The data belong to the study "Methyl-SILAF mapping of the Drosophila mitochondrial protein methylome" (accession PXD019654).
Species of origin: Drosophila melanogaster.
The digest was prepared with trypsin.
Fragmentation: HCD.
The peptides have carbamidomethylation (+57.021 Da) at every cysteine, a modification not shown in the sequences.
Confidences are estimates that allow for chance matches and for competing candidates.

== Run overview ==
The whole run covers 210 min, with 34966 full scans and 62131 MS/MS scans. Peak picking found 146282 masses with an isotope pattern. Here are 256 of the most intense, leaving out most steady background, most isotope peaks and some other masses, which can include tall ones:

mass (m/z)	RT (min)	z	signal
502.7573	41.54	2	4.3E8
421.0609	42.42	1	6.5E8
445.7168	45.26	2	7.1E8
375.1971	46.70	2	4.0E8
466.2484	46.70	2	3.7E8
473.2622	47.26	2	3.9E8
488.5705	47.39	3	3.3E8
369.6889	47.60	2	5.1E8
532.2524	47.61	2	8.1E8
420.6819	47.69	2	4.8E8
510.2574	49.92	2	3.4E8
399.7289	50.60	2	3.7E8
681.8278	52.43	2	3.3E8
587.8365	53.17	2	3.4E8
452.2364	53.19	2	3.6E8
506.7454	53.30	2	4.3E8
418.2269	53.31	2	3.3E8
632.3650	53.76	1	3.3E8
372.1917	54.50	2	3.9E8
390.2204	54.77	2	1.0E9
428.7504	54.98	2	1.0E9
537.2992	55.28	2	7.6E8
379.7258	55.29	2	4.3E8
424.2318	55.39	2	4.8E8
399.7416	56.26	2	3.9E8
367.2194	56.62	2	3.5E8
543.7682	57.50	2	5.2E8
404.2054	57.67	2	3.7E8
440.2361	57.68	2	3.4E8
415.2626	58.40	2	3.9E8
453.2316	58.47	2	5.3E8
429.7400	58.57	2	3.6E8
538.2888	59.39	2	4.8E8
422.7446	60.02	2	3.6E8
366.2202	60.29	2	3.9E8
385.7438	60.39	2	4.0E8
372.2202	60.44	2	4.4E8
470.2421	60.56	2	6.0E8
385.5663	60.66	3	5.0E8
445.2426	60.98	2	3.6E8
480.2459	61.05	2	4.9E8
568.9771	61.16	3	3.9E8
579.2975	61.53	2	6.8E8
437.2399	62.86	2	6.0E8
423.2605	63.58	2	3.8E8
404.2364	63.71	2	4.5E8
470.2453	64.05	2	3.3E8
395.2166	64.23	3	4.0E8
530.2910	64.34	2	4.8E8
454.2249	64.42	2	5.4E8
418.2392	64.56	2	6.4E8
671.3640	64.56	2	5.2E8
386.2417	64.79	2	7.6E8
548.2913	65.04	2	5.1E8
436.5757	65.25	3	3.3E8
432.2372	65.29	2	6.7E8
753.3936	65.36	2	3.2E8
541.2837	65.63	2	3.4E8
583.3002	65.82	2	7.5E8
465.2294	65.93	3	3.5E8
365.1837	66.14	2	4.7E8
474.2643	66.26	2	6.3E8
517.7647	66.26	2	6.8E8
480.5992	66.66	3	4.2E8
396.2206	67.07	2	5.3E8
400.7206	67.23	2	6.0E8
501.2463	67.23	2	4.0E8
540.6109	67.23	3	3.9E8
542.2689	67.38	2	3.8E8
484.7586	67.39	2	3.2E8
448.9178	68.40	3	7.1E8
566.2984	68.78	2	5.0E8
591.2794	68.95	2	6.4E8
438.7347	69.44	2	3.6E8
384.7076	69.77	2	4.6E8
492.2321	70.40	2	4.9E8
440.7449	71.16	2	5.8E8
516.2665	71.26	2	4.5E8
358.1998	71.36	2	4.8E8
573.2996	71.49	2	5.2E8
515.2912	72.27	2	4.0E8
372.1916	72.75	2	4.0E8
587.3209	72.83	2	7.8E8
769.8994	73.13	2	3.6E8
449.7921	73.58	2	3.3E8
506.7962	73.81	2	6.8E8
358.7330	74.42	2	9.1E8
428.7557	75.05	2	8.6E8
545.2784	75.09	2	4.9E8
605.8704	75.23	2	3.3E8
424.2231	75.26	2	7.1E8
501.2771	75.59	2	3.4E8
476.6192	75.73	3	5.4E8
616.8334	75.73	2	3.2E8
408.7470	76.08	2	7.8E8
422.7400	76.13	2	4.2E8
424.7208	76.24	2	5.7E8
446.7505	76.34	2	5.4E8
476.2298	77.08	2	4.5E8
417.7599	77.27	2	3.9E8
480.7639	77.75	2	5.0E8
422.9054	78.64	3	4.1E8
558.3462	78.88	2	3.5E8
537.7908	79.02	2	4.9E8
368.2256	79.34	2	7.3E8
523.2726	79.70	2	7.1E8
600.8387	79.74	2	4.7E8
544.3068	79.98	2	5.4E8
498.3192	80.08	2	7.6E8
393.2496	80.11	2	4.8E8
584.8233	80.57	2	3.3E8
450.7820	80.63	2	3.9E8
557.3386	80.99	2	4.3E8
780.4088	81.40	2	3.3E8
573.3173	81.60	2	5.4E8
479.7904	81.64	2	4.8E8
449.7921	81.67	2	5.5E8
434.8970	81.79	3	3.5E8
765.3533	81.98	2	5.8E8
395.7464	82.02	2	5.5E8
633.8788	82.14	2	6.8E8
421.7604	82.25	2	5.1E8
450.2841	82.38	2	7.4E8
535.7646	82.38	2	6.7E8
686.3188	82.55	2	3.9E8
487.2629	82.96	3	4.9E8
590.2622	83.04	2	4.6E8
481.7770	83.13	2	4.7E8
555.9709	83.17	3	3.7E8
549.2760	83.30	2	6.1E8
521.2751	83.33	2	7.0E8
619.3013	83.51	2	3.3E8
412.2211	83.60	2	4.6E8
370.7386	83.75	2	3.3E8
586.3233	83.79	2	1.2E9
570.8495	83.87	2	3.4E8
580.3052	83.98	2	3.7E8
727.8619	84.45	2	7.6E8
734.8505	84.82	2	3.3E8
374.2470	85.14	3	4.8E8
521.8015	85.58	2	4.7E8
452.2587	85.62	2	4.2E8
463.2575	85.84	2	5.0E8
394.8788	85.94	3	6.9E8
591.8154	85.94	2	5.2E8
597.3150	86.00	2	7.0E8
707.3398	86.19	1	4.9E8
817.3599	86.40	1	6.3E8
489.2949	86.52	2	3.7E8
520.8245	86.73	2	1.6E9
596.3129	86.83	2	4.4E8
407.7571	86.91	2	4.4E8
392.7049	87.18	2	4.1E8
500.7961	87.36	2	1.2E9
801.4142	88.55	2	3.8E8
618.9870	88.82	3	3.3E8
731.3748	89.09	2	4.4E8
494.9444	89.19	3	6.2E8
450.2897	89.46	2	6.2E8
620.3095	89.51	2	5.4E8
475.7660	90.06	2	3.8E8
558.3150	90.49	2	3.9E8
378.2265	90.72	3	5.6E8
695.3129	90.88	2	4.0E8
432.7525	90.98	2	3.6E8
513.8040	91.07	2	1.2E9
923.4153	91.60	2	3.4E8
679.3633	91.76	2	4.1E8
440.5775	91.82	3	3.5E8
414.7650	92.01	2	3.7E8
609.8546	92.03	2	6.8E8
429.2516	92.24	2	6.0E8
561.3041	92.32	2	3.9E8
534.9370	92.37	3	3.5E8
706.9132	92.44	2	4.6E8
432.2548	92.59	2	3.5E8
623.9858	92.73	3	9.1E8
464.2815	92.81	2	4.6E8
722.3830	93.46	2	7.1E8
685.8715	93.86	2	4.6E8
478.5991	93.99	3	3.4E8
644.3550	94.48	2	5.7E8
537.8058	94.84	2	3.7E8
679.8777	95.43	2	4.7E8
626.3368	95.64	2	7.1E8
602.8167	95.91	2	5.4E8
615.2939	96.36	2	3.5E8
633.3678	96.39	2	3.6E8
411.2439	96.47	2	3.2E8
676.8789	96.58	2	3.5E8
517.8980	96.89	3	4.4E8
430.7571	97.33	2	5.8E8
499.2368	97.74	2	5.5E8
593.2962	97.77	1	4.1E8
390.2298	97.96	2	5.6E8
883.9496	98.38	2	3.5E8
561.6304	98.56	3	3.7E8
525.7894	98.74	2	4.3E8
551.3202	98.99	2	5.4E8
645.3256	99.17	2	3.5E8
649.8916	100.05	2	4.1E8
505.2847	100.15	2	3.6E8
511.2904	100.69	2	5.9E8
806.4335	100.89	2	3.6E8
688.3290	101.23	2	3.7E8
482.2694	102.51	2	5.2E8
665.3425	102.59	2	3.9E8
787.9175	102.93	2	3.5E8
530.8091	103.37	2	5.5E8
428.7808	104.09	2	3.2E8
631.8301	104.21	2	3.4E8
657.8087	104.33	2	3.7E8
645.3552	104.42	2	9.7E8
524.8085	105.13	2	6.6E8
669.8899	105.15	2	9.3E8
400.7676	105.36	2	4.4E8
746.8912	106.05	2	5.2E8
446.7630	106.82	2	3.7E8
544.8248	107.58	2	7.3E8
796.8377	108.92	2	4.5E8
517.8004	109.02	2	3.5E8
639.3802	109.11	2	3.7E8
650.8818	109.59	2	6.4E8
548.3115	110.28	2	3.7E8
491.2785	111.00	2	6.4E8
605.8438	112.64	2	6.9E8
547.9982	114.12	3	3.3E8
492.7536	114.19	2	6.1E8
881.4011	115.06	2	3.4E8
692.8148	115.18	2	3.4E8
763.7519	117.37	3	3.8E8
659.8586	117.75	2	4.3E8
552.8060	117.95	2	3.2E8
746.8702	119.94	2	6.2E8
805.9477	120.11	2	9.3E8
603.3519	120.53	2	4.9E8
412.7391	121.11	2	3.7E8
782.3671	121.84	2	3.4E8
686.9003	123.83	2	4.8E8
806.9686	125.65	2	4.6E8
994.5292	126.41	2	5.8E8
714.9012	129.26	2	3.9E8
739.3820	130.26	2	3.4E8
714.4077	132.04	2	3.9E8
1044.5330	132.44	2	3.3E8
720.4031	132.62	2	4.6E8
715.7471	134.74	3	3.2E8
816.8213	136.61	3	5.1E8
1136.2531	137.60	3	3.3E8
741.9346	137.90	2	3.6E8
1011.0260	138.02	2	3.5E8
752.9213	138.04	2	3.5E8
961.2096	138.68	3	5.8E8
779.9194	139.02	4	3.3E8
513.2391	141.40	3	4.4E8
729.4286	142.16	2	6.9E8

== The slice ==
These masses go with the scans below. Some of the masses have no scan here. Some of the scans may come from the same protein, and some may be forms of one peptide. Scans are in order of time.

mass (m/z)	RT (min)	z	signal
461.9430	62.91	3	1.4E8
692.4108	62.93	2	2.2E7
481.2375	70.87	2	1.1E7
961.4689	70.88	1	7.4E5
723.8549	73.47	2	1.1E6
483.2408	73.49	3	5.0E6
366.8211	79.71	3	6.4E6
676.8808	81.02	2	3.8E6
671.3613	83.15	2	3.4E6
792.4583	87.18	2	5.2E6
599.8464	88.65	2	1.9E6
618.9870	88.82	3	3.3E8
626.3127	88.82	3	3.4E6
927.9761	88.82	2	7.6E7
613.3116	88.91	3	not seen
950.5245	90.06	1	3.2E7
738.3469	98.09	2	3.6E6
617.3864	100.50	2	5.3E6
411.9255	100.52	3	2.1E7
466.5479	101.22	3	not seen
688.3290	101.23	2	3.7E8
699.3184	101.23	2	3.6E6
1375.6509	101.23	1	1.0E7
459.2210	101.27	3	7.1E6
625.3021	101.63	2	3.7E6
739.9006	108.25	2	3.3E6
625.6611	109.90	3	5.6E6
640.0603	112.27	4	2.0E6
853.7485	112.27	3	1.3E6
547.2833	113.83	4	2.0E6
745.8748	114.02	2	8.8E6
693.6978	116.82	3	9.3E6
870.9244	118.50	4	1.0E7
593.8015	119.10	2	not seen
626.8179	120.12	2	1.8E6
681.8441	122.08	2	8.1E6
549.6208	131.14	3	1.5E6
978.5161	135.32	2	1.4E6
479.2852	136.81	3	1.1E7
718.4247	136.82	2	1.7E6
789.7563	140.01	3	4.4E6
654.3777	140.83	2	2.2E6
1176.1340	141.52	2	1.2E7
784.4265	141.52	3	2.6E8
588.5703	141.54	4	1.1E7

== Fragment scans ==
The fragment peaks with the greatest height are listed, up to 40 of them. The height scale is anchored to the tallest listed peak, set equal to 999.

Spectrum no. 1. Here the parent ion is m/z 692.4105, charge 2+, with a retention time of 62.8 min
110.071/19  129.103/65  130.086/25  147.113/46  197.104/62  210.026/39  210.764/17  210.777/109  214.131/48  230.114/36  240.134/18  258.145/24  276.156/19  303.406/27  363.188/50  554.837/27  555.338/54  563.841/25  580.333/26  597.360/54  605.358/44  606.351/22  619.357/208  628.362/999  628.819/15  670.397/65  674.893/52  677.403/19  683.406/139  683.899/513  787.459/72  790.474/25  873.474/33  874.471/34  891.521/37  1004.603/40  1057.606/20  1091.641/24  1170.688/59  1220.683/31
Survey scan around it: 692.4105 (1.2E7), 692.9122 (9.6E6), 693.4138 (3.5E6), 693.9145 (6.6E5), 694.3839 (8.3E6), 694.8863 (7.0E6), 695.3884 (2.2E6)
Peptide: GRLNRPLTLSEK
Probability correct: 99%
From: Aconitate hydratase, mitochondrial (mAcon1, Q9VIE8)
Fragment matches:
y1-H2O: 129.103
y1-NH3: 130.086
y1: 147.113
b2-NH3: 197.104
b2: 214.131
y2-H2O: 258.145
y2: 276.156
y3: 363.188
b10++: 554.837
b5-NH3: 580.333
b5: 597.360
b11++: 619.357
prec-H2O++: 683.406
prec-NH3++: 683.899
y7: 787.459
b7-NH3: 790.474
b8-NH3: 891.521
b9-NH3: 1004.603
y9: 1057.606
b10-NH3: 1091.641
y10: 1170.688
b11-NH3: 1220.683

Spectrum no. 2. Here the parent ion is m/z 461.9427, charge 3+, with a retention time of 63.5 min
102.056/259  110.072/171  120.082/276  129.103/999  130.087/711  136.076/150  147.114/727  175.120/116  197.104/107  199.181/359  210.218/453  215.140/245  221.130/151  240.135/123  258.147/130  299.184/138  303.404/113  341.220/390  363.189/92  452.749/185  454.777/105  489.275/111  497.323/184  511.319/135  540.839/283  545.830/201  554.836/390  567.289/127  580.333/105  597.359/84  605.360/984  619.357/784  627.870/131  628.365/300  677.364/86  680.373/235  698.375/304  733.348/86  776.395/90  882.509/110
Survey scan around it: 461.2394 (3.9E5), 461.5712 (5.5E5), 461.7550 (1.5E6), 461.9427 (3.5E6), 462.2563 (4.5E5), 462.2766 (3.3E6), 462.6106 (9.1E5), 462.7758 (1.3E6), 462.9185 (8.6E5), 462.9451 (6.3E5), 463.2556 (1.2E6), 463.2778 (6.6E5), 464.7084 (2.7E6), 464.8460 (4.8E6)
Same neutral mass as scan 1, in a different charge state. The peaks in common include scan 1's b5, b10++, b11++, y1 and y3.
Peptide: GRLNRPLTLSEK
Probability correct: 99%
From: Aconitate hydratase, mitochondrial (mAcon1, Q9VIE8)
Fragment matches:
Imm-E: 102.056
y1-H2O: 129.103
y1-NH3: 130.087
y1: 147.114
b2-NH3: 197.104
y2-H2O: 258.147
b5++: 299.184
y3: 363.189
b8++: 454.777
b9++: 511.319
b10-H2O++: 545.830
b10++: 554.836
b5-NH3: 580.333
b5: 597.359
b11++: 619.357

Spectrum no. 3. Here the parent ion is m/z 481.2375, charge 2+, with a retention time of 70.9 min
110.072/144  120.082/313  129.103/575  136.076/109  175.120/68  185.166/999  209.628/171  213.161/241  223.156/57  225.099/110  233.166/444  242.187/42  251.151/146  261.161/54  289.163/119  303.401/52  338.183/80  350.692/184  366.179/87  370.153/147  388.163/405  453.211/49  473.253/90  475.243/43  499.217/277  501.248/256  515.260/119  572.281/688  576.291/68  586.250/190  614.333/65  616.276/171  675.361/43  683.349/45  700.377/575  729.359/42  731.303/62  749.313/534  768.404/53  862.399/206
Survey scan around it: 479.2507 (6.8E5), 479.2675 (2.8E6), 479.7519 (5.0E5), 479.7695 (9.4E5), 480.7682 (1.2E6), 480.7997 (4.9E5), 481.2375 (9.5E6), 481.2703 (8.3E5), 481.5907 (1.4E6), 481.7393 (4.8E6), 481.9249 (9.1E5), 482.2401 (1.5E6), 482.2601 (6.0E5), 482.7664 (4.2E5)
Peptide: VLYSHLDD
Probability correct: 99%
From: Aconitate hydratase, mitochondrial (mAcon1, Q9VIE8)
Fragment matches:
Imm-H: 110.072
Imm-Y: 136.076
a2: 185.166
b2: 213.161
internal-SHL: 338.183
internal-HLD: 366.179
internal-YSH-H2O: 370.153
internal-YSH: 388.163
internal-SHLD: 453.211
y4: 499.217
internal-LYSH: 501.248
y5: 586.250
y6-H2O: 731.303
y6: 749.313
y7: 862.399

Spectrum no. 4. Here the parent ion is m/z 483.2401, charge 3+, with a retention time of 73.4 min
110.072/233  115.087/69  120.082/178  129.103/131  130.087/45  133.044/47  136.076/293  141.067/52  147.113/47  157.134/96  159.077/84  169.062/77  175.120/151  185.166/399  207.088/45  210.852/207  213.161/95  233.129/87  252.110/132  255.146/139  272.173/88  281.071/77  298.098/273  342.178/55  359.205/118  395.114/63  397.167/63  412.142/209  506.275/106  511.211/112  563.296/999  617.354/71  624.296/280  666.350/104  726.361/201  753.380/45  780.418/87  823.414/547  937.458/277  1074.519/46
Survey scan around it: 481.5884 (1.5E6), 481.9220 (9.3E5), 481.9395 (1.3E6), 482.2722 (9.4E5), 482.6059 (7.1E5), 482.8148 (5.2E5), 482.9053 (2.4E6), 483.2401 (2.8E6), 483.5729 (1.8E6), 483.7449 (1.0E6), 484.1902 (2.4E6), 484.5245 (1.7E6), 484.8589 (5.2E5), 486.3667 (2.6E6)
Peptide: IVCHNPYGFSPR at M+1
Probability correct: 99%
From: 5'-nucleotidase domain-containing protein 1 (Nt5a, Q961B3)
Fragment matches:
Imm-H: 110.072
Imm-F: 120.082
Imm-C(cam): 133.044
Imm-Y: 136.076
y1: 175.120
a2: 185.166
b2: 213.161
internal-HN: 252.110
y2-NH3: 255.146
y2: 272.173
internal-CH: 298.098
y3-NH3: 342.178
y3: 359.205
internal-VCH: 397.167
internal-CHN: 412.142
y4: 506.275
internal-VCHN: 511.211
y5: 563.296
b5: 624.296
y6: 726.361
y7: 823.414
y8: 937.458
y9: 1074.519

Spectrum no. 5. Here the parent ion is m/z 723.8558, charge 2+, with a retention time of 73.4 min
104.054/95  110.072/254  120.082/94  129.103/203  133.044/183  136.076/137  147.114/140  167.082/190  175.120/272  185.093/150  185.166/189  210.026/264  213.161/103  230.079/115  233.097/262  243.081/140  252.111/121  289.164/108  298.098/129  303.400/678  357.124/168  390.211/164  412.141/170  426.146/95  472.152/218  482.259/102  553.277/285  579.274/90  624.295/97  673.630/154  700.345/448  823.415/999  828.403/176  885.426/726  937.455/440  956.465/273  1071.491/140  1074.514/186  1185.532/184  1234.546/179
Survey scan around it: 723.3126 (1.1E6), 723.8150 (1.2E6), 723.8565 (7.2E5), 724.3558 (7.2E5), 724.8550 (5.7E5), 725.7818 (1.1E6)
Peptide: IVCHNPYGFSPR
Probability correct: 90%
From: 5'-nucleotidase domain-containing protein 1 (Nt5a, Q961B3)
Fragment matches:
Imm-H: 110.072
Imm-F: 120.082
Imm-C(cam): 133.044
Imm-Y: 136.076
y1: 175.120
a2: 185.166
b2: 213.161
internal-CHN: 412.141
b10-H2O++: 579.274
b5: 624.295
y7: 823.415
y8: 937.455
y9: 1074.514
y10: 1234.546
Likely also present: EMNDAGQFYTNR/2 at m/z 723.31, with y2 289.164, y3 390.211, y4 553.277, y5 700.345, y6 828.403, y7 885.426, y8 956.465, y9 1071.491, y10 1185.532

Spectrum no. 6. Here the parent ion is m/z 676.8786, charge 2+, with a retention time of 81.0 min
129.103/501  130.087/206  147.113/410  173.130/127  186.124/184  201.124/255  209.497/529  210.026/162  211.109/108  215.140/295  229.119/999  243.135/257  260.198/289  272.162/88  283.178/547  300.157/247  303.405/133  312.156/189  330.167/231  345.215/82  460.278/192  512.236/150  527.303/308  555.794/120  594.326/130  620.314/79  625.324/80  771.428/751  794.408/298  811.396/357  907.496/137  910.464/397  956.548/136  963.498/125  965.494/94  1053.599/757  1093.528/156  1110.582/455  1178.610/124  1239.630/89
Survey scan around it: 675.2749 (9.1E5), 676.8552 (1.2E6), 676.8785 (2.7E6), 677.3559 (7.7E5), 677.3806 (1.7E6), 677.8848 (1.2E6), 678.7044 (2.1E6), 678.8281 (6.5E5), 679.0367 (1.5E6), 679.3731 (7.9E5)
Peptide: DLAPGKPVDAEIK
Probability correct: 99%
From: a variant or close relative of Aconitate hydratase, mitochondrial (mAcon1, Q9VIE8)
Fragment matches:
y1-H2O: 129.103
y1-NH3: 130.087
y1: 147.113
internal-GK: 186.124
a2: 201.124
b2-H2O: 211.109
internal-EI-CO: 215.140
b2: 229.119
internal-EI: 243.135
y2: 260.198
a3: 272.162
internal-PGK: 283.178
b3: 300.157
internal-PVD: 312.156
y4: 460.278
internal-PVDAE: 512.236
y10++: 527.303
internal-PGKPVD: 594.326
internal-PVDAEI: 625.324
y7: 771.428
y9: 956.548
y10: 1053.599

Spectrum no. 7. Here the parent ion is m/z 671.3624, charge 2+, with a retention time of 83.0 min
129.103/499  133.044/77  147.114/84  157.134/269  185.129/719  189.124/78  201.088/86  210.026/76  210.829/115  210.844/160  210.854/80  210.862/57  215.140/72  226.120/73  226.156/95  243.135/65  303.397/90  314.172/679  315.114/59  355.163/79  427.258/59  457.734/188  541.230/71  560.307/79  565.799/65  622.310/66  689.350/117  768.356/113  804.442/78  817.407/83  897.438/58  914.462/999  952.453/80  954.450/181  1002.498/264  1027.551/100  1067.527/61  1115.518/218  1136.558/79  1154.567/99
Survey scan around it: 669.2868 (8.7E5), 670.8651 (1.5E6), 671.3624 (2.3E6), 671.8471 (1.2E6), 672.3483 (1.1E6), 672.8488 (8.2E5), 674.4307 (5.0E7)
Peptide: LAELPQEADNIK at M+1
Probability correct: 99%
From: 5'-nucleotidase domain-containing protein 1 (Nt5a, Q961B3)
Fragment matches:
y1-H2O: 129.103
y1: 147.114
a2: 157.134
b2: 185.129
internal-AE: 201.088
internal-EL-CO: 215.140
internal-PQ: 226.120
internal-EL: 243.135
b3: 314.172
internal-PQE: 355.163
b4: 427.258
y8++: 457.734
internal-PQEAD: 541.230
y5: 560.307
y6: 689.350
y7: 817.407
y8-NH3: 897.438
y8: 914.462
y9: 1027.551

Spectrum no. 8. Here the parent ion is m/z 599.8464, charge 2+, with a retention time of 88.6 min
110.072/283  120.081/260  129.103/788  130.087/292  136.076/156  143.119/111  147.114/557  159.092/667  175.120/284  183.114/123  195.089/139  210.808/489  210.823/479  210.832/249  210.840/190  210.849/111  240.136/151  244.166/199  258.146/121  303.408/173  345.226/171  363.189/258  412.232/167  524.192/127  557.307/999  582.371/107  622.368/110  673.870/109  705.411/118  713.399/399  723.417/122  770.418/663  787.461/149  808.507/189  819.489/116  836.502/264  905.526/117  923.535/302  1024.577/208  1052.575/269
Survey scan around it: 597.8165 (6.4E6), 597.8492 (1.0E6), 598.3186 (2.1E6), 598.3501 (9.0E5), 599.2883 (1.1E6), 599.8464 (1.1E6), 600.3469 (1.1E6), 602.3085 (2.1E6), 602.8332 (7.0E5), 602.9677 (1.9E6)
Relative to scan 2, the neutral mass is about 185.13 Da lighter. Shared peaks include that scan's y1 and y3. Shifted by that mass: that scan's b5 to 412.232 (b3 here).
Peptide: [Formyl]-LNRPLTLSEK
Probability correct: 70%
From: Aconitate hydratase, mitochondrial (mAcon1, Q9VIE8), if the peptide is right
Fragment matches:
y1-H2O: 129.103
y1-NH3: 130.087
y1: 147.114
y2-H2O: 258.146
y3: 363.189
b3: 412.232
b5: 622.368
b6-H2O: 705.411
b6: 723.417
y7: 787.461
a7: 808.507
b7: 836.502
b8-H2O: 905.526
b8: 923.535
a9: 1024.577
b9: 1052.575

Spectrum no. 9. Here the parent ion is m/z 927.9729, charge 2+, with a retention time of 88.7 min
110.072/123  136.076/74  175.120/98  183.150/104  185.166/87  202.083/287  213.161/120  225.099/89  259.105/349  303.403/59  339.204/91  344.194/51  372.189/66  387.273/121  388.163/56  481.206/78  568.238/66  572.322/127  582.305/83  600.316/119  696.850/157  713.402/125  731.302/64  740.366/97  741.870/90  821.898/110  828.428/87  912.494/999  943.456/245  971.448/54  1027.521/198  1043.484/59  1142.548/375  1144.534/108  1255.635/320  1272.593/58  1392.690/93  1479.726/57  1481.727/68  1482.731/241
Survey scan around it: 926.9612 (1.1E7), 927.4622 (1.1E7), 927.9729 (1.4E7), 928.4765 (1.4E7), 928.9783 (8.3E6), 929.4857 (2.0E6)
Compared with scan 3, the neutral mass is about 893.47 Da heavier. The peaks in common include scan 3's b2. Moved by the same mass: scan 3's y4 to 1392.690 (y12 here), y5 to 1479.726 (y13 here).
Peptide: VLYSHLDDPANQDIVR
Probability correct: 99%
From: Aconitate hydratase, mitochondrial (mAcon1, Q9VIE8)
Fragment matches:
Imm-H: 110.072
Imm-Y: 136.076
y1: 175.120
a2: 185.166
b2: 213.161
internal-SH: 225.099
y3: 387.273
internal-YSH: 388.163
internal-HLDD: 481.206
a5: 572.322
b5-H2O: 582.305
b5: 600.316
y12++: 696.850
b6: 713.402
y13++: 740.366
y14++: 821.898
b7: 828.428
y8: 912.494
b8: 943.456
y9: 1027.521
y10: 1142.548
y11: 1255.635
y12: 1392.690
y13: 1479.726
Likely also present: NSGLPIQTASDLDDAAHK/2 at m/z 926.96, with b2 202.083, b3 259.105, b4 372.189, y9 971.448, y14 1481.727

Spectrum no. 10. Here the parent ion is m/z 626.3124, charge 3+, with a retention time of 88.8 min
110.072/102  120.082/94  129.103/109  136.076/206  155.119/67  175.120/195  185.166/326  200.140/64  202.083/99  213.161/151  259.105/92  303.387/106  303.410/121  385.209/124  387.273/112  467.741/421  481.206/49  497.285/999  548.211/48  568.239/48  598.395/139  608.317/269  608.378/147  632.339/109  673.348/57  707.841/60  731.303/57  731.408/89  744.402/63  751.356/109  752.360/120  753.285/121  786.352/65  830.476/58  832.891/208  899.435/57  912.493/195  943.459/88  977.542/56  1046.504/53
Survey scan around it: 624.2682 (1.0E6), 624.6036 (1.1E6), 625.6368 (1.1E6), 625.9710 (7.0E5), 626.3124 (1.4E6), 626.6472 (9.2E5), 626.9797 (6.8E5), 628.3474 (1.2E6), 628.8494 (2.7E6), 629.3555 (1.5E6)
Peptide: VLYSHLDDPANQDIVR + a sodium ion in place of a proton (+21.982 Da) (site open)
Probability correct: 40%
From: Aconitate hydratase, mitochondrial (mAcon1, Q9VIE8), if the peptide is right
Fragment matches:
Imm-H: 110.072
Imm-Y: 136.076
y1: 175.120
a2: 185.166
b2: 213.161
y3: 387.273
y12++: 707.841
y6: 744.402
y13++: 751.356
y14++: 832.891
y8: 912.493

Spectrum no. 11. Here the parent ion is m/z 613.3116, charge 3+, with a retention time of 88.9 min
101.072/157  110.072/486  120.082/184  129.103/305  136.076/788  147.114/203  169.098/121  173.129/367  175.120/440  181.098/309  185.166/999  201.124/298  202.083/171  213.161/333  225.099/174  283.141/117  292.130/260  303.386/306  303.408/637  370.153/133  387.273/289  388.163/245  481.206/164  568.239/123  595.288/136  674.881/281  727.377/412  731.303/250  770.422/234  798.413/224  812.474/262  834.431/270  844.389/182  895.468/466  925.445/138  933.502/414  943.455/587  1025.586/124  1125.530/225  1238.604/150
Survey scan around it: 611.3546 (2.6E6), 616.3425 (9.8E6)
Compared with scan 9, the neutral mass is about 17.02 Da lighter. Shared peaks include that scan's b2, b8, y1 and y3. Shifted by that mass: scan 9's y8 to 895.468, y10 to 1125.530, y11 to 1238.604.
Peptide: VLYSHLDDPAN[Ammonia-loss]QDIVR
Probability correct: 60%
Lower-ranked matches: VLYSHLDDPANQ[Ammonia-loss]DIVR, 10%
The fragments leave the site open.
From: Aconitate hydratase, mitochondrial (mAcon1, Q9VIE8), if the peptide is right
Fragment matches for the first candidate:
Imm-Q: 101.072
Imm-H: 110.072
Imm-Y: 136.076
internal-PA: 169.098
y1: 175.120
a2: 185.166
b2: 213.161
internal-SH: 225.099
internal-YSH-H2O: 370.153
y3: 387.273
internal-YSH: 388.163
internal-HLDD: 481.206
y6: 727.377
y7: 798.413
y8: 895.468
b8-H2O: 925.445
b8: 943.455
y10: 1125.530
y11: 1238.604

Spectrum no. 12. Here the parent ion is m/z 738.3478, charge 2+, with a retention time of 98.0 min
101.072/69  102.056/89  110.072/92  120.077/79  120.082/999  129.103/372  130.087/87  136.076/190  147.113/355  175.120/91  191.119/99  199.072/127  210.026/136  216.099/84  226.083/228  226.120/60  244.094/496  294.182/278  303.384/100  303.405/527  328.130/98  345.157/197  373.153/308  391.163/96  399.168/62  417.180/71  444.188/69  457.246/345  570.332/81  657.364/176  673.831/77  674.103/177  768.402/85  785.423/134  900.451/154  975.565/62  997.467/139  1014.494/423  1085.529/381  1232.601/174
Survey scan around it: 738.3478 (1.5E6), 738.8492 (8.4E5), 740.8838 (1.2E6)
Peptide: ENFANDQSLYFK
Probability correct: 99%
From: 5'-nucleotidase domain-containing protein 1 (Nt5a, Q961B3)
Fragment matches:
Imm-Q: 101.072
a1: 102.056
Imm-F: 120.082
y1-H2O: 129.103
y1-NH3: 130.087
Imm-Y: 136.076
y1: 147.113
a2: 216.099
b2-H2O: 226.083
b2: 244.094
y2: 294.182
b3-H2O: 373.153
b3: 391.163
b4-H2O: 444.188
y3: 457.246
y4: 570.332
y5: 657.364
y11++: 673.831
y6-NH3: 768.402
y6: 785.423
y7: 900.451
y8-NH3: 997.467
y8: 1014.494
y9: 1085.529
y10: 1232.601

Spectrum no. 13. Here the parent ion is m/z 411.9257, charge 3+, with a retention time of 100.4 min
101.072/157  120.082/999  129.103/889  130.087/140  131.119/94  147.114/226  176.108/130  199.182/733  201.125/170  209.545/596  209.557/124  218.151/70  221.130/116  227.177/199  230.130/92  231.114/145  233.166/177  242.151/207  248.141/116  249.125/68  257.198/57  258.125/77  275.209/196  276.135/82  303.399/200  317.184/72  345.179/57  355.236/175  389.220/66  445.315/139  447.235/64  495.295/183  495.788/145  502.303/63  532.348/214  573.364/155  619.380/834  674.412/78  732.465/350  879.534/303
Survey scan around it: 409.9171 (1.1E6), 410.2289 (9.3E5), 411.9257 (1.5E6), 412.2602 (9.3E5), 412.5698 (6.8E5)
Peptide: LLQFISSGLKK
Probability correct: 99%
From: Aconitate hydratase, mitochondrial (mAcon1, Q9VIE8)
Fragment matches:
Imm-Q: 101.072
Imm-F: 120.082
y1-H2O: 129.103
y1-NH3: 130.087
y1: 147.114
a2: 199.182
internal-IS: 201.125
b2: 227.177
internal-LQ: 242.151
internal-QF-CO: 248.141
y2-H2O: 257.198
y2: 275.209
internal-QF: 276.135
internal-ISSG: 345.179
b3: 355.236
internal-LQF: 389.220
y4: 445.315
y9-H2O++: 495.295
y9-NH3++: 495.788
b4: 502.303
y5: 532.348
y6: 619.380
y7: 732.465
y8: 879.534

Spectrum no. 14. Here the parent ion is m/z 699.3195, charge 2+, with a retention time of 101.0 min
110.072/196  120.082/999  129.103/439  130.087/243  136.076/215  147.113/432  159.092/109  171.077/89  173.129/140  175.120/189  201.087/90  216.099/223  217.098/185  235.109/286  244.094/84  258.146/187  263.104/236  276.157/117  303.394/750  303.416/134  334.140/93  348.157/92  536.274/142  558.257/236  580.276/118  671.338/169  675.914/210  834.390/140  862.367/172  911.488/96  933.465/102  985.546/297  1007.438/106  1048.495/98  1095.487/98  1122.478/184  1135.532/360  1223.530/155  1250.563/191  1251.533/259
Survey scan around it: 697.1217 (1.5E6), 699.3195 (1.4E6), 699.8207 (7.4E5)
Peptide: unidentified

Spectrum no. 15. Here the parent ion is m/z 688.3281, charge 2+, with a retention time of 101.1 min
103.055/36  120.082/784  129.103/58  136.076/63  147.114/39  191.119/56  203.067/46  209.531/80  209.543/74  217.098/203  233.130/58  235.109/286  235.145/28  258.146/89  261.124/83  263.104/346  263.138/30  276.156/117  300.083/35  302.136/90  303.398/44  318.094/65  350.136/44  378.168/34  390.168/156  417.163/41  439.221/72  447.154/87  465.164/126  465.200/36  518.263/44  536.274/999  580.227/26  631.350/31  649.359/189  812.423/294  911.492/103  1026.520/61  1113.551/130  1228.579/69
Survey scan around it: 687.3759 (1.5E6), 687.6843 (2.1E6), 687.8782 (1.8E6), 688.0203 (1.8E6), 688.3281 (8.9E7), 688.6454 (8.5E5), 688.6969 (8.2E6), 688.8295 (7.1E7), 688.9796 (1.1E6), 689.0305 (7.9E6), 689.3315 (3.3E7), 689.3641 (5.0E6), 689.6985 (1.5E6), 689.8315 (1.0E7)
Peptide: FDSDVYLPYEK
Probability correct: 99%
From: Aconitate hydratase, mitochondrial (mAcon1, Q9VIE8)
Fragment matches:
Imm-F: 120.082
y1-H2O: 129.103
Imm-Y: 136.076
y1: 147.114
internal-DS: 203.067
internal-PY-CO: 233.130
a2: 235.109
internal-VY-CO: 235.145
y2-H2O: 258.146
internal-PY: 261.124
b2: 263.104
internal-VY: 263.138
y2: 276.156
internal-DSD-H2O: 300.083
internal-SDV: 302.136
internal-DSD: 318.094
b3: 350.136
internal-DVY: 378.168
internal-PYE: 390.168
internal-DSDV: 417.163
y3: 439.221
b4-H2O: 447.154
b4: 465.164
internal-SDVY: 465.200
y4-H2O: 518.263
y4: 536.274
y5-H2O: 631.350
y5: 649.359
y6: 812.423
y7: 911.492
y8: 1026.520
y9: 1113.551
y10: 1228.579

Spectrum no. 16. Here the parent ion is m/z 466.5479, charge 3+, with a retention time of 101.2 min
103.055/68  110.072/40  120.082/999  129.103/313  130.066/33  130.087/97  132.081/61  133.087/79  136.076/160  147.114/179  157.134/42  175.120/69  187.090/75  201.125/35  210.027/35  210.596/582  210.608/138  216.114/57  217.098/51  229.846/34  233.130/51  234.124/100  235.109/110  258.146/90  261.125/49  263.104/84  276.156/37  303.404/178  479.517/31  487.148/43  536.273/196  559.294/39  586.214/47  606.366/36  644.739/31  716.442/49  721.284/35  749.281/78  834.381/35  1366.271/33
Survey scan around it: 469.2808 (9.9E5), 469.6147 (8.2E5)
Relative to scan 15, the neutral mass is about 21.98 Da heavier. Recurring here: that scan's b2, y1, y2 and y4. Shifted by that mass: scan 15's b4 to 487.148.
Peptide: FDSDVYLPYEK plus a sodium ion in place of a proton (+21.982 Da), site not determined
Probability correct: 90%
From: Aconitate hydratase, mitochondrial (mAcon1, Q9VIE8)
Fragment matches:
Imm-F: 120.082
y1-H2O: 129.103
y1-NH3: 130.087
Imm-Y: 136.076
y1: 147.114
internal-PY-CO: 233.130
a2: 235.109
y2-H2O: 258.146
internal-PY: 261.125
b2: 263.104
y2: 276.156
b4: 487.148
y4: 536.273
b5: 586.214
a6: 721.284
b6: 749.281

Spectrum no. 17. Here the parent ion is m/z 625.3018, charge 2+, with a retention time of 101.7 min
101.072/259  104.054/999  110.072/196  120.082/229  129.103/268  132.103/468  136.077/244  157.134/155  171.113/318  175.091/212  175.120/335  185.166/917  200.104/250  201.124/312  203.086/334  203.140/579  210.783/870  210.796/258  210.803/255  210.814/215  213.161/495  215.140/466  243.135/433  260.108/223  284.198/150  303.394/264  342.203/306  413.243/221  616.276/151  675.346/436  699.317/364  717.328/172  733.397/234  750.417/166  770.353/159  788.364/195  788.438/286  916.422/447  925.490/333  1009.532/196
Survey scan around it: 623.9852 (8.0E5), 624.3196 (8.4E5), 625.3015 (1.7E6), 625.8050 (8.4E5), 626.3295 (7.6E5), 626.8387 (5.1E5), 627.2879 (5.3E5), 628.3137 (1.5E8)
Peptide: VAMQDATAQMAL
Probability correct: 99%
From: Aconitate hydratase, mitochondrial (mAcon1, Q9VIE8)
Fragment matches:
Imm-Q: 101.072
Imm-M: 104.054
y1: 132.103
b2: 171.113
y2: 203.140
b6: 616.276
b7-H2O: 699.317
b7: 717.328
b8-H2O: 770.353
b8: 788.364
b9: 916.422

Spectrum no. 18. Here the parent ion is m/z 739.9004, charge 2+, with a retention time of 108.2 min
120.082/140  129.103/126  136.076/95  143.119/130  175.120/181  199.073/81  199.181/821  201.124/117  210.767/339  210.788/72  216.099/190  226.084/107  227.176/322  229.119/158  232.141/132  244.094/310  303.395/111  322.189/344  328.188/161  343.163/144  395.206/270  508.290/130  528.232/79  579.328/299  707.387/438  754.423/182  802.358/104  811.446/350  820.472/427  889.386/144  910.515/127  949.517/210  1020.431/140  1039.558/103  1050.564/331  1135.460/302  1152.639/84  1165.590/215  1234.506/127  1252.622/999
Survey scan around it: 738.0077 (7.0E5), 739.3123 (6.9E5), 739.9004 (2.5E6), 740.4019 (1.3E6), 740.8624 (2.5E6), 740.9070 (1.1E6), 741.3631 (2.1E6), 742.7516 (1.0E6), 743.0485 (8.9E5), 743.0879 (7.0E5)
Peptide: LLSDTEIQAIYGR
Probability correct: 99%
From: 5'-nucleotidase domain-containing protein 1 (Nt5a, Q961B3)
Fragment matches:
Imm-Y: 136.076
y1: 175.120
a2: 199.181
internal-LS: 201.124
b2: 227.176
y2: 232.141
y3: 395.206
y4: 508.290
y5: 579.328
y6: 707.387
y7: 820.472
y8: 949.517
y9: 1050.564
y10: 1165.590
y11: 1252.622
Likely also present: DLVLEVGPGPGGITR/2 at m/z 740.42, with b2 229.119, b3 328.188, y8 754.423, y9 811.446, y10 910.515, y11 1039.558, y12 1152.639

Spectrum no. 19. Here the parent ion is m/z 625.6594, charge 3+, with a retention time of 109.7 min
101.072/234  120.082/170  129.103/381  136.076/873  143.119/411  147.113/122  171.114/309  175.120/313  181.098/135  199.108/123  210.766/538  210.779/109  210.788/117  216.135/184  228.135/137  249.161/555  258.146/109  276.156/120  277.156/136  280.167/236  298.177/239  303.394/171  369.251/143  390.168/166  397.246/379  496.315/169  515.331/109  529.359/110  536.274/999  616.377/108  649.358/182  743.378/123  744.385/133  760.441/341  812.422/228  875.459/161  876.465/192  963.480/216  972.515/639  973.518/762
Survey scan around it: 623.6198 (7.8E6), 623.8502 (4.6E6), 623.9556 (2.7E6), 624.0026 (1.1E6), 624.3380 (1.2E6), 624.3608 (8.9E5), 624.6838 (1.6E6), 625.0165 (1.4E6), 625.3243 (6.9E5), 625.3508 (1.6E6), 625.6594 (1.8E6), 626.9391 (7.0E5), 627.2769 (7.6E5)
Peptide: VALSKFDSDVYLPYEK at M+1
Probability correct: 90%
From: Aconitate hydratase, mitochondrial (mAcon1, Q9VIE8)
Fragment matches:
Imm-F: 120.082
y1-H2O: 129.103
Imm-Y: 136.076
a2: 143.119
y1: 147.113
b2: 171.114
y2-H2O: 258.146
y2: 276.156
internal-PYE: 390.168
y4: 536.274
y5: 649.358
y6: 812.422
b9: 963.480

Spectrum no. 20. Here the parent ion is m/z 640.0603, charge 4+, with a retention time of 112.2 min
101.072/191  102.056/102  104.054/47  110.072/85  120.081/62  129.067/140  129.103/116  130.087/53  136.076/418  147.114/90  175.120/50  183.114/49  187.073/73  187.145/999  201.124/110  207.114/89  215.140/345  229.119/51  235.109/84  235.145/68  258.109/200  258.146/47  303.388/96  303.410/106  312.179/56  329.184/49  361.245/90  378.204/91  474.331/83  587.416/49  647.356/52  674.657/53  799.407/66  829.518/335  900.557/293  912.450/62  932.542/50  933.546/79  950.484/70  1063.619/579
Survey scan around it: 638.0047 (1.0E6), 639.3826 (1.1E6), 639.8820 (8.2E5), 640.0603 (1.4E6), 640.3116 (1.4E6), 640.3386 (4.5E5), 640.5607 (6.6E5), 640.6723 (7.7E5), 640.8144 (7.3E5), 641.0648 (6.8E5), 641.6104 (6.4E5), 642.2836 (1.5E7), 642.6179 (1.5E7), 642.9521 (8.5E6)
Peptide: AGEVYSQGNWHQLHTAMAGMLQK
Probability correct: 60%
From: 5'-nucleotidase domain-containing protein 1 (Nt5a, Q961B3), if the peptide is right
Fragment matches:
a2: 101.072
Imm-E: 102.056
Imm-M: 104.054
Imm-H: 110.072
b2: 129.067
y1-H2O: 129.103
y1-NH3: 130.087
Imm-Y: 136.076
y1: 147.114
b3: 258.109
y2-NH3: 258.146
y6: 647.356
y9: 950.484
Likely also present: TIYAGNAILTLK/2 at m/z 639.38, with b2 215.140, y3 361.245, b3 378.204, y4 474.331, y5 587.416, y8 829.518, y9 900.557, y10 1063.619

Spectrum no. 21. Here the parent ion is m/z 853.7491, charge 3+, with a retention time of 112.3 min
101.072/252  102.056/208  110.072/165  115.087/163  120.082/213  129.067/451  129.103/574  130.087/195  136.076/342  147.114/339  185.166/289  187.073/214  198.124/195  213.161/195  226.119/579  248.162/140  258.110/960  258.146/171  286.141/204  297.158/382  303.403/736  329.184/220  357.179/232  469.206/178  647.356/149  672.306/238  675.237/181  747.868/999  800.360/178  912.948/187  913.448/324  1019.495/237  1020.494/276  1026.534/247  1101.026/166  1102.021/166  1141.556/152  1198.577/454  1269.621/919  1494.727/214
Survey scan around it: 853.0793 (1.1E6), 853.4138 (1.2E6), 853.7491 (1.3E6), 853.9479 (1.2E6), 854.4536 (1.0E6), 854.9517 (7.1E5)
Peptide: AGEVYSQGNWHQLHTAMAGMLQK at M+2
Probability correct: 90%
From: 5'-nucleotidase domain-containing protein 1 (Nt5a, Q961B3)
Fragment matches:
a2: 101.072
Imm-E: 102.056
Imm-H: 110.072
b2: 129.067
y1-H2O: 129.103
y1-NH3: 130.087
Imm-Y: 136.076
y1: 147.114
b3: 258.110
y2-NH3: 258.146
internal-GEV: 286.141
a4: 329.184
b4: 357.179
y6: 647.356
y18++: 1019.495
y19++: 1101.026
y20-H2O++: 1141.556

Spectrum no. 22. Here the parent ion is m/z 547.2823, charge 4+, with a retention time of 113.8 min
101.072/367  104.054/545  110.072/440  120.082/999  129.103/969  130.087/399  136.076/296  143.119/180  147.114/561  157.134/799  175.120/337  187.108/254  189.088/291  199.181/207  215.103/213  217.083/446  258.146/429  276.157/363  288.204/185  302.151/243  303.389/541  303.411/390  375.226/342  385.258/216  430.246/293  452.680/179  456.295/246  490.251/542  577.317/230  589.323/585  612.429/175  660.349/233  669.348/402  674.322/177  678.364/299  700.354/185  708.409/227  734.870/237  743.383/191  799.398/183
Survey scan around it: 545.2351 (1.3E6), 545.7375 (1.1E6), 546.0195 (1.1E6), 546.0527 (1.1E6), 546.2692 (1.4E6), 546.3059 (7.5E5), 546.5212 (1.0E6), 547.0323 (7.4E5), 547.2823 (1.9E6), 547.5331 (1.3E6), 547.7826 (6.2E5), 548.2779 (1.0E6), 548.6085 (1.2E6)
Peptide: KPGFFTMQRPFMQVDVEK at M+1
Probability correct: 99%
From: 5'-nucleotidase domain-containing protein 1 (Nt5a, Q961B3)
Fragment matches:
Imm-Q: 101.072
Imm-M: 104.054
Imm-F: 120.082
y1-H2O: 129.103
y1-NH3: 130.087
y1: 147.114
internal-VD-CO: 187.108
internal-VD: 215.103
y2-H2O: 258.146
y2: 276.157
internal-PGF: 302.151
y3: 375.226
b4: 430.246
y4: 490.251
b5: 577.317
y5: 589.323
b6-H2O: 660.349
b11++: 669.348
b6: 678.364
y6-NH3: 700.354
b12++: 734.870

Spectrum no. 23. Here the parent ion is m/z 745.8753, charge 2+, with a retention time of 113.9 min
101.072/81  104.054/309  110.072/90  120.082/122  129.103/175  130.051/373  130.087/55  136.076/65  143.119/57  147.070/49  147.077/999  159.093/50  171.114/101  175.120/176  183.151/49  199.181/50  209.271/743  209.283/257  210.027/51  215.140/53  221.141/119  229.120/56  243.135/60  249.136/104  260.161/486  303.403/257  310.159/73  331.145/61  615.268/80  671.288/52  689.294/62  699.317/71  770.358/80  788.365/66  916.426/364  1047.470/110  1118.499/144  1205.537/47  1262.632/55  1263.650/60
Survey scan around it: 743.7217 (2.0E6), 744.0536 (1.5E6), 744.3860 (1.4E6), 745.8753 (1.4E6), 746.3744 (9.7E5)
Relative to scan 17, the neutral mass is about 241.15 Da heavier. Recurring here: that scan's b2, b8 and b9.
Peptide: VAMQDATAQMALLQ
Probability correct: 99%
From: Aconitate hydratase, mitochondrial (mAcon1, Q9VIE8)
Fragment matches:
Imm-Q: 101.072
Imm-M: 104.054
y1-NH3: 130.051
a2: 143.119
y1: 147.077
b2: 171.114
y2-NH3: 243.135
y2: 260.161
internal-AMQ: 331.145
b7-H2O: 699.317
b8-H2O: 770.358
b8: 788.365
b9: 916.426
b10: 1047.470
b11: 1118.499

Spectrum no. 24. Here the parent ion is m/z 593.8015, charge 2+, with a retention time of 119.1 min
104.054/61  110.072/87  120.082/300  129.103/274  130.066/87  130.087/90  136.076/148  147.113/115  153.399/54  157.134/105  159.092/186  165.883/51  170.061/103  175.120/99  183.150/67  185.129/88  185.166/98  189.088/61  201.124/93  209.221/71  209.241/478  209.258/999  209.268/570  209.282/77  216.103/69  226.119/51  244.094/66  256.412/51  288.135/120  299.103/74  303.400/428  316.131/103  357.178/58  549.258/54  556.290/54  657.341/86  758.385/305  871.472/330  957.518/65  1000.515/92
Peptide: WEITTAFYR
Probability correct: 99%
From: 5'-nucleotidase domain-containing protein 1 (Nt5a, Q961B3)
Fragment matches:
Imm-F: 120.082
Imm-Y: 136.076
Imm-W: 159.092
y1: 175.120
a2: 288.135
b2: 316.131
y4: 556.290
y5: 657.341
y6: 758.385
y7: 871.472
y8: 1000.515

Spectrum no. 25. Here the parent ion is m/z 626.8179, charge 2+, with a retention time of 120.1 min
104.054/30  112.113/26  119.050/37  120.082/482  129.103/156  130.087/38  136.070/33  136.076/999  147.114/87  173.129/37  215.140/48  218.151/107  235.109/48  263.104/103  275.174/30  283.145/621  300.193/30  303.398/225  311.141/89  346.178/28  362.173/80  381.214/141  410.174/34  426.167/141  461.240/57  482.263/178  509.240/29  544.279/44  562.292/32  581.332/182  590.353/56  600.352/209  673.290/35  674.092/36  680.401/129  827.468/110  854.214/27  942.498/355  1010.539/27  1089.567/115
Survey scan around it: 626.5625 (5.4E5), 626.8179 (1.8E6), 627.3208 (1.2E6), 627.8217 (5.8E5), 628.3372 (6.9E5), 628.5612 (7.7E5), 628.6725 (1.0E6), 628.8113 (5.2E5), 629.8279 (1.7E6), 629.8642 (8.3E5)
Peptide: YFDFVVTYAK
Probability correct: 99%
From: 5'-nucleotidase domain-containing protein 1 (Nt5a, Q961B3)
Fragment matches:
Imm-F: 120.082
y1-H2O: 129.103
y1-NH3: 130.087
Imm-Y: 136.076
y1: 147.114
y2: 218.151
internal-YA: 235.109
internal-FD: 263.104
a2: 283.145
internal-VVT: 300.193
b2: 311.141
internal-DFV: 362.173
y3: 381.214
internal-FDF: 410.174
b3: 426.167
internal-DFVV: 461.240
y4: 482.263
internal-FDFV: 509.240
y5: 581.332
y6: 680.401
y7: 827.468
y8: 942.498
y9: 1089.567

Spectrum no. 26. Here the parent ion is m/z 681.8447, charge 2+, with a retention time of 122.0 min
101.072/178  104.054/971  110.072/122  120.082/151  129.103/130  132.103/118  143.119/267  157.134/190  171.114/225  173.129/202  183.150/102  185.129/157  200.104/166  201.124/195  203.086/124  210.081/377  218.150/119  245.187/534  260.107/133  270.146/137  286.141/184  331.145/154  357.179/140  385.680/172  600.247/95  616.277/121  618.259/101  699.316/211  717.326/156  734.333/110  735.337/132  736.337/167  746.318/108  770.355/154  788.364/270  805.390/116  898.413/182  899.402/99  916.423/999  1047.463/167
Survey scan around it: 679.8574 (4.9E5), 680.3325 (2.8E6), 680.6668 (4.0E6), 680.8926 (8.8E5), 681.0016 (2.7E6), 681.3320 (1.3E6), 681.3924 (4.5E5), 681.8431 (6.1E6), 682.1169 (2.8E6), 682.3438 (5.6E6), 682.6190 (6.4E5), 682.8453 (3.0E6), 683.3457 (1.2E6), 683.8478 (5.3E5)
Relative to scan 17, this peptide measures about 113.09 Da heavier. Recurring here: that scan's b2, b6, b7, b8, b9 and y1.
Peptide: VAMQDATAQMALL
Probability correct: 99%
From: Aconitate hydratase, mitochondrial (mAcon1, Q9VIE8)
Fragment matches:
Imm-Q: 101.072
Imm-M: 104.054
y1: 132.103
a2: 143.119
internal-AL-CO: 157.134
b2: 171.114
internal-AL: 185.129
internal-AQ: 200.104
internal-AM: 203.086
y2: 245.187
internal-MQ: 260.107
internal-AMQ: 331.145
b6: 616.277
b7-H2O: 699.316
b7: 717.326
b8-H2O: 770.355
b8: 788.364
b9-H2O: 898.413
b9-NH3: 899.402
b9: 916.423
b10: 1047.463

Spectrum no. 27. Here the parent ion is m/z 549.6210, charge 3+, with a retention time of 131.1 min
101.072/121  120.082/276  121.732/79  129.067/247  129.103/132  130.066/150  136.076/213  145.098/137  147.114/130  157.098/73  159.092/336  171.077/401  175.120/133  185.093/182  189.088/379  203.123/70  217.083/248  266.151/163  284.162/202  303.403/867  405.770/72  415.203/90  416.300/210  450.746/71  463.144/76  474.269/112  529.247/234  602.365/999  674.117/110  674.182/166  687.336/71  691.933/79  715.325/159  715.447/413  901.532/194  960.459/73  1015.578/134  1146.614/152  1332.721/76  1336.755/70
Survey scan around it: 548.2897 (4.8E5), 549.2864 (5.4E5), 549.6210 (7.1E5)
Peptide: TDPSVMNWLGELRK at M+1
Probability correct: 99%
From: 5'-nucleotidase domain-containing protein 1 (Nt5a, Q961B3)
Fragment matches:
y1-H2O: 129.103
y1: 147.114
internal-PS-CO: 157.098
Imm-W: 159.092
internal-PS: 185.093
a2: 189.088
b2: 217.083
internal-PSV-H2O: 266.151
internal-PSV: 284.162
internal-PSVM: 415.203
y3: 416.300
internal-PSVMN: 529.247
y5: 602.365
internal-PSVMNW: 715.325
y6: 715.447
y7: 901.532
y8: 1015.578
y9: 1146.614
y11: 1332.721

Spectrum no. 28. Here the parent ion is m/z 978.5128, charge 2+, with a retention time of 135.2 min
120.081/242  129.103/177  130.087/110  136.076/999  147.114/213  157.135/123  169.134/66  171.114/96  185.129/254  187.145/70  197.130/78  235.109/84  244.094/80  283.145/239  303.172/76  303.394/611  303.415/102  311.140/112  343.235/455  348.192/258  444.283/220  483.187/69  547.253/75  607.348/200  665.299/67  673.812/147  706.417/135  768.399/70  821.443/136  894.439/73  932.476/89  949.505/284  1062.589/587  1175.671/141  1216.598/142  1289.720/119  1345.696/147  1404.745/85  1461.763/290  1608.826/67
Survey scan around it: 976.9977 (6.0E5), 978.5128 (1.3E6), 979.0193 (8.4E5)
Peptide: ALYFGDNIIQDVYTPVK
Probability correct: 99%
From: 5'-nucleotidase domain-containing protein 1 (Nt5a, Q961B3)
Fragment matches:
Imm-F: 120.081
y1-H2O: 129.103
y1-NH3: 130.087
Imm-Y: 136.076
y1: 147.114
a2: 157.135
internal-PV-CO: 169.134
b2: 185.129
internal-PV: 197.130
internal-QD: 244.094
internal-YF-CO: 283.145
internal-YF: 311.140
y3: 343.235
b3: 348.192
y4: 444.283
internal-YFGD: 483.187
y5: 607.348
y6: 706.417
y7: 821.443
b8: 894.439
y8-NH3: 932.476
y8: 949.505
y9: 1062.589
y10: 1175.671
y11: 1289.720
y12: 1404.745
y13: 1461.763
y14: 1608.826

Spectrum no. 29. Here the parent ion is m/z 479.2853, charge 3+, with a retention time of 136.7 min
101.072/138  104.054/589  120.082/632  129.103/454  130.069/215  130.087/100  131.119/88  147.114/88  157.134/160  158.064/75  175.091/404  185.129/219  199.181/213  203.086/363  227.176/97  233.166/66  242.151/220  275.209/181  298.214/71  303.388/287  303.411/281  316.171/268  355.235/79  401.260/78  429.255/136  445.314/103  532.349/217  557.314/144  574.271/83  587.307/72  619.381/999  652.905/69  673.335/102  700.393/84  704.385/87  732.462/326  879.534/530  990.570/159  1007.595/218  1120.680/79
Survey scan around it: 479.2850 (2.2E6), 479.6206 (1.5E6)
Relative to scan 13, this peptide measures about 202.08 Da heavier. The peaks in common include that scan's y1, y2, y4, y5, y6, y7 and y8. Shifted by that mass: scan 13's b2 to 429.255 (b4 here), b3 to 557.314 (b5 here), b4 to 704.385 (b6 here).
Peptide: MALLQFISSGLKK
Probability correct: 99%
From: Aconitate hydratase, mitochondrial (mAcon1, Q9VIE8)
Fragment matches:
Imm-Q: 101.072
Imm-M: 104.054
Imm-F: 120.082
y1-H2O: 129.103
y1-NH3: 130.087
y1: 147.114
internal-AL-CO: 157.134
a2: 175.091
internal-AL: 185.129
internal-LL-CO: 199.181
b2: 203.086
internal-LL: 227.176
internal-LQ: 242.151
y2: 275.209
internal-ALL: 298.214
b3: 316.171
internal-LLQ: 355.235
a4: 401.260
b4: 429.255
y4: 445.314
y5: 532.349
b5: 557.314
y6: 619.381
y12++: 652.905
b6: 704.385
y7: 732.462
y8: 879.534
y9-NH3: 990.570
y9: 1007.595
y10: 1120.680

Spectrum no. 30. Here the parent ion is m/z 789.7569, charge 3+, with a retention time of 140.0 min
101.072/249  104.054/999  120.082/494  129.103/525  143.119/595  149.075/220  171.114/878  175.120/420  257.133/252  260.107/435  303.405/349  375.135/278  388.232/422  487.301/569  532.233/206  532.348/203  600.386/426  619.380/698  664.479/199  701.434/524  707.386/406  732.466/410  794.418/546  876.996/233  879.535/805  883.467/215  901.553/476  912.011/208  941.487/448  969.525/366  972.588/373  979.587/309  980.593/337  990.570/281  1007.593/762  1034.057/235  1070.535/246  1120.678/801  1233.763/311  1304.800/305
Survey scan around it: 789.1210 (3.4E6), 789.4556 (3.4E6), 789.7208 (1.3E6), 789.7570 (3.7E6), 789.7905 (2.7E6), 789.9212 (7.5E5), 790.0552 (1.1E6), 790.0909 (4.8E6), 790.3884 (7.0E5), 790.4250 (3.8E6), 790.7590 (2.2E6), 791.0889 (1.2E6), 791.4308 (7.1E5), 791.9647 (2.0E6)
Against scan 29, this peptide measures about 931.41 Da heavier. Shared peaks include scan 29's y5, y6, y7, y8, y9 and y10.
Peptide: VAMQDATAQM[Oxidation]ALLQFISSGLKK
Probability correct: 99%
From: Aconitate hydratase, mitochondrial (mAcon1, Q9VIE8)
Fragment matches:
Imm-Q: 101.072
Imm-M: 104.054
Imm-F: 120.082
y1-H2O: 129.103
a2: 143.119
b2: 171.114
internal-MQ: 260.107
internal-MQD: 375.135
y5: 532.348
y6: 619.380
y7: 732.466
y8: 879.535
y17++: 912.011
y18++: 969.525
y9-NH3: 990.570
y9: 1007.593
y10: 1120.678
y11: 1233.763
y12: 1304.800
Likely also present: KPLVIIAEDIDGEALSTLVVNR/3 at m/z 789.12, with y1 175.120, y3 388.232, y4 487.301, y5 600.386, b6 664.479, y6 701.434, y8 901.553, y9 972.588, b9 979.587

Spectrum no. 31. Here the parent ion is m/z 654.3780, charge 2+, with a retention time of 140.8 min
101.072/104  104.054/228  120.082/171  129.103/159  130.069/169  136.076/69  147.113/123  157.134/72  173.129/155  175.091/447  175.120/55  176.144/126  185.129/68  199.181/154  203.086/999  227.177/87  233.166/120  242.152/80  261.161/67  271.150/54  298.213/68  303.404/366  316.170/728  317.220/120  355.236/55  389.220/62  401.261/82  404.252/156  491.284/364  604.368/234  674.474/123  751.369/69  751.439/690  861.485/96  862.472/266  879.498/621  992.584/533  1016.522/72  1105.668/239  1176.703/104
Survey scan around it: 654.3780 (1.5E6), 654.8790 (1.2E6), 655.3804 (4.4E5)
Against scan 29, this peptide measures about 128.09 Da lighter. The peaks in common include that scan's b2, b3 and y1. Moved by the same mass: that scan's y4 to 317.220 (y3 here), y5 to 404.252 (y4 here), y6 to 491.284 (y5 here), y7 to 604.368 (y6 here), y8 to 751.439 (y7 here).
Peptide: MALLQFISSGLK
Probability correct: 99%
From: Aconitate hydratase, mitochondrial (mAcon1, Q9VIE8)
Fragment matches:
Imm-Q: 101.072
Imm-M: 104.054
Imm-F: 120.082
y1-H2O: 129.103
y1: 147.113
internal-AL-CO: 157.134
a2: 175.091
internal-AL: 185.129
internal-LL-CO: 199.181
b2: 203.086
internal-LL: 227.177
internal-FI-CO: 233.166
internal-LQ: 242.152
internal-FI: 261.161
internal-ALL: 298.213
b3: 316.170
y3: 317.220
internal-LLQ: 355.236
internal-LQF: 389.220
y4: 404.252
y5: 491.284
y6: 604.368
y7: 751.439
y8-H2O: 861.485
y8-NH3: 862.472
y8: 879.498
y9: 992.584
y10: 1105.668
y11: 1176.703

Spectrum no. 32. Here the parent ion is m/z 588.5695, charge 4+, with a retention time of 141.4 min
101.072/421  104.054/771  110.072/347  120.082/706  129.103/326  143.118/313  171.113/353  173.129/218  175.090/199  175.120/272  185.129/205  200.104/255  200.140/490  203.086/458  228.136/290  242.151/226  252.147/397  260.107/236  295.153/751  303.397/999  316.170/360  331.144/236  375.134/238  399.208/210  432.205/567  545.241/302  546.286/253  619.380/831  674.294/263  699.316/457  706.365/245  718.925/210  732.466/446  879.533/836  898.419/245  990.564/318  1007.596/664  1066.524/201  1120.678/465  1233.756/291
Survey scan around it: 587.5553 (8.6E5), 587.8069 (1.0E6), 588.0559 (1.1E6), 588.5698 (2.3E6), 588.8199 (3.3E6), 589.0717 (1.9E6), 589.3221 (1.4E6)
Relative to scan 30, the neutral mass is about 16.00 Da lighter. The peaks in common include that scan's b2, y6, y7, y8, y9, y10 and y11.
Peptide: VAMQDATAQMALLQFISSGLKK
Probability correct: 90%
From: Aconitate hydratase, mitochondrial (mAcon1, Q9VIE8)
Fragment matches:
Imm-Q: 101.072
Imm-M: 104.054
Imm-F: 120.082
y1-H2O: 129.103
a2: 143.118
b2: 171.113
internal-AM-CO: 175.090
internal-AL: 185.129
internal-AQ: 200.104
internal-AM: 203.086
internal-LQ: 242.151
internal-MQ: 260.107
internal-MAL: 316.170
internal-AMQ: 331.144
internal-MQD: 375.134
b5: 545.241
y6: 619.380
b7-H2O: 699.316
y7: 732.466
y8: 879.533
b9-H2O: 898.419
y9-NH3: 990.564
y9: 1007.596
y10: 1120.678
y11: 1233.756

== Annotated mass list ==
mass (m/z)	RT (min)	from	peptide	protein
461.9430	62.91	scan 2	GRLNRPLTLSEK	mAcon1
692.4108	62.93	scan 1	GRLNRPLTLSEK	mAcon1
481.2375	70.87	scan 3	VLYSHLDD	mAcon1
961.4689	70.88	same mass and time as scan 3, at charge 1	VLYSHLDD	mAcon1
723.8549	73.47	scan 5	IVCHNPYGFSPR	Nt5a
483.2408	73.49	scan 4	IVCHNPYGFSPR at M+1	Nt5a
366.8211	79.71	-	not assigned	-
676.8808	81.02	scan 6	DLAPGKPVDAEIK	a variant or close relative of mAcon1
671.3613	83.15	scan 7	LAELPQEADNIK at M+1	Nt5a
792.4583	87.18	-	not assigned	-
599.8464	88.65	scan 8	[Formyl]-LNRPLTLSEK (uncertain)	mAcon1, if the peptide is right
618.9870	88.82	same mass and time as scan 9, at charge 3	VLYSHLDDPANQDIVR	mAcon1
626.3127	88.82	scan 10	VLYSHLDDPANQDIVR and a sodium ion in place of a proton (+21.982 Da), position not fixed by the fragments (only a guess)	mAcon1, if the peptide is right
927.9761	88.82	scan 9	VLYSHLDDPANQDIVR	mAcon1
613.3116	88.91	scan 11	VLYSHLDDPAN[Ammonia-loss]QDIVR (uncertain)	mAcon1, if the peptide is right
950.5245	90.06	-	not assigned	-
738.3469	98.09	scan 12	ENFANDQSLYFK	Nt5a
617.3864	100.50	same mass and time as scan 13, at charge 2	LLQFISSGLKK	mAcon1
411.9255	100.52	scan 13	LLQFISSGLKK	mAcon1
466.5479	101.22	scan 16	FDSDVYLPYEK + a sodium ion in place of a proton (+21.982 Da) (site open)	mAcon1
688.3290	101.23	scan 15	FDSDVYLPYEK	mAcon1
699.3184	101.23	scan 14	not assigned	-
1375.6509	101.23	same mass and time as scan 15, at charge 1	FDSDVYLPYEK	mAcon1
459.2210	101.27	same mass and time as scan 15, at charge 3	FDSDVYLPYEK	mAcon1
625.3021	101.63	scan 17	VAMQDATAQMAL	mAcon1
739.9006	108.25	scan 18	LLSDTEIQAIYGR	Nt5a
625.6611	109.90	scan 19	VALSKFDSDVYLPYEK at M+1	mAcon1
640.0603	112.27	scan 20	AGEVYSQGNWHQLHTAMAGMLQK (uncertain)	Nt5a, if the peptide is right
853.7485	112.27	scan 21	AGEVYSQGNWHQLHTAMAGMLQK at M+2	Nt5a
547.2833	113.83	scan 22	KPGFFTMQRPFMQVDVEK at M+1	Nt5a
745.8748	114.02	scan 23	VAMQDATAQMALLQ	mAcon1
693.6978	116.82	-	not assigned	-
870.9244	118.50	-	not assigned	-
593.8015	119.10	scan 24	WEITTAFYR	Nt5a
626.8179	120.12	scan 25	YFDFVVTYAK	Nt5a
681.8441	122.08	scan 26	VAMQDATAQMALL	mAcon1
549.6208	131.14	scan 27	TDPSVMNWLGELRK at M+1	Nt5a
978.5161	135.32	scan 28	ALYFGDNIIQDVYTPVK	Nt5a
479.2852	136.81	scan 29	MALLQFISSGLKK	mAcon1
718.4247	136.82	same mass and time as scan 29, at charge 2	MALLQFISSGLKK	mAcon1
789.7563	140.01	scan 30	VAMQDATAQM[Oxidation]ALLQFISSGLKK	mAcon1
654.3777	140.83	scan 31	MALLQFISSGLK	mAcon1
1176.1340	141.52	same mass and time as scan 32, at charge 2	VAMQDATAQMALLQFISSGLKK	mAcon1
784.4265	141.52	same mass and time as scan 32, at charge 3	VAMQDATAQMALLQFISSGLKK	mAcon1
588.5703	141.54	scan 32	VAMQDATAQMALLQFISSGLKK	mAcon1

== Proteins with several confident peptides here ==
- Scans 1, 2, 3, 6, 9, 13, 15, 16, 17, 19, 23, 26, 29, 30, 31 and 32: 13 peptides of Aconitate hydratase, mitochondrial (mAcon1, Q9VIE8) or of its close relatives. Scans 8, 10 and 11 may belong here too.
- Scans 4, 5, 7, 12, 18, 21, 22, 24, 25, 27 and 28: 10 peptides of 5'-nucleotidase domain-containing protein 1 (Nt5a, Q961B3). These scans cover residues 194-206, 210-218, 283-294, 307-320, 351-413, 420-436 and 507-518 of its 534 residues. Scan 20 may belong here too.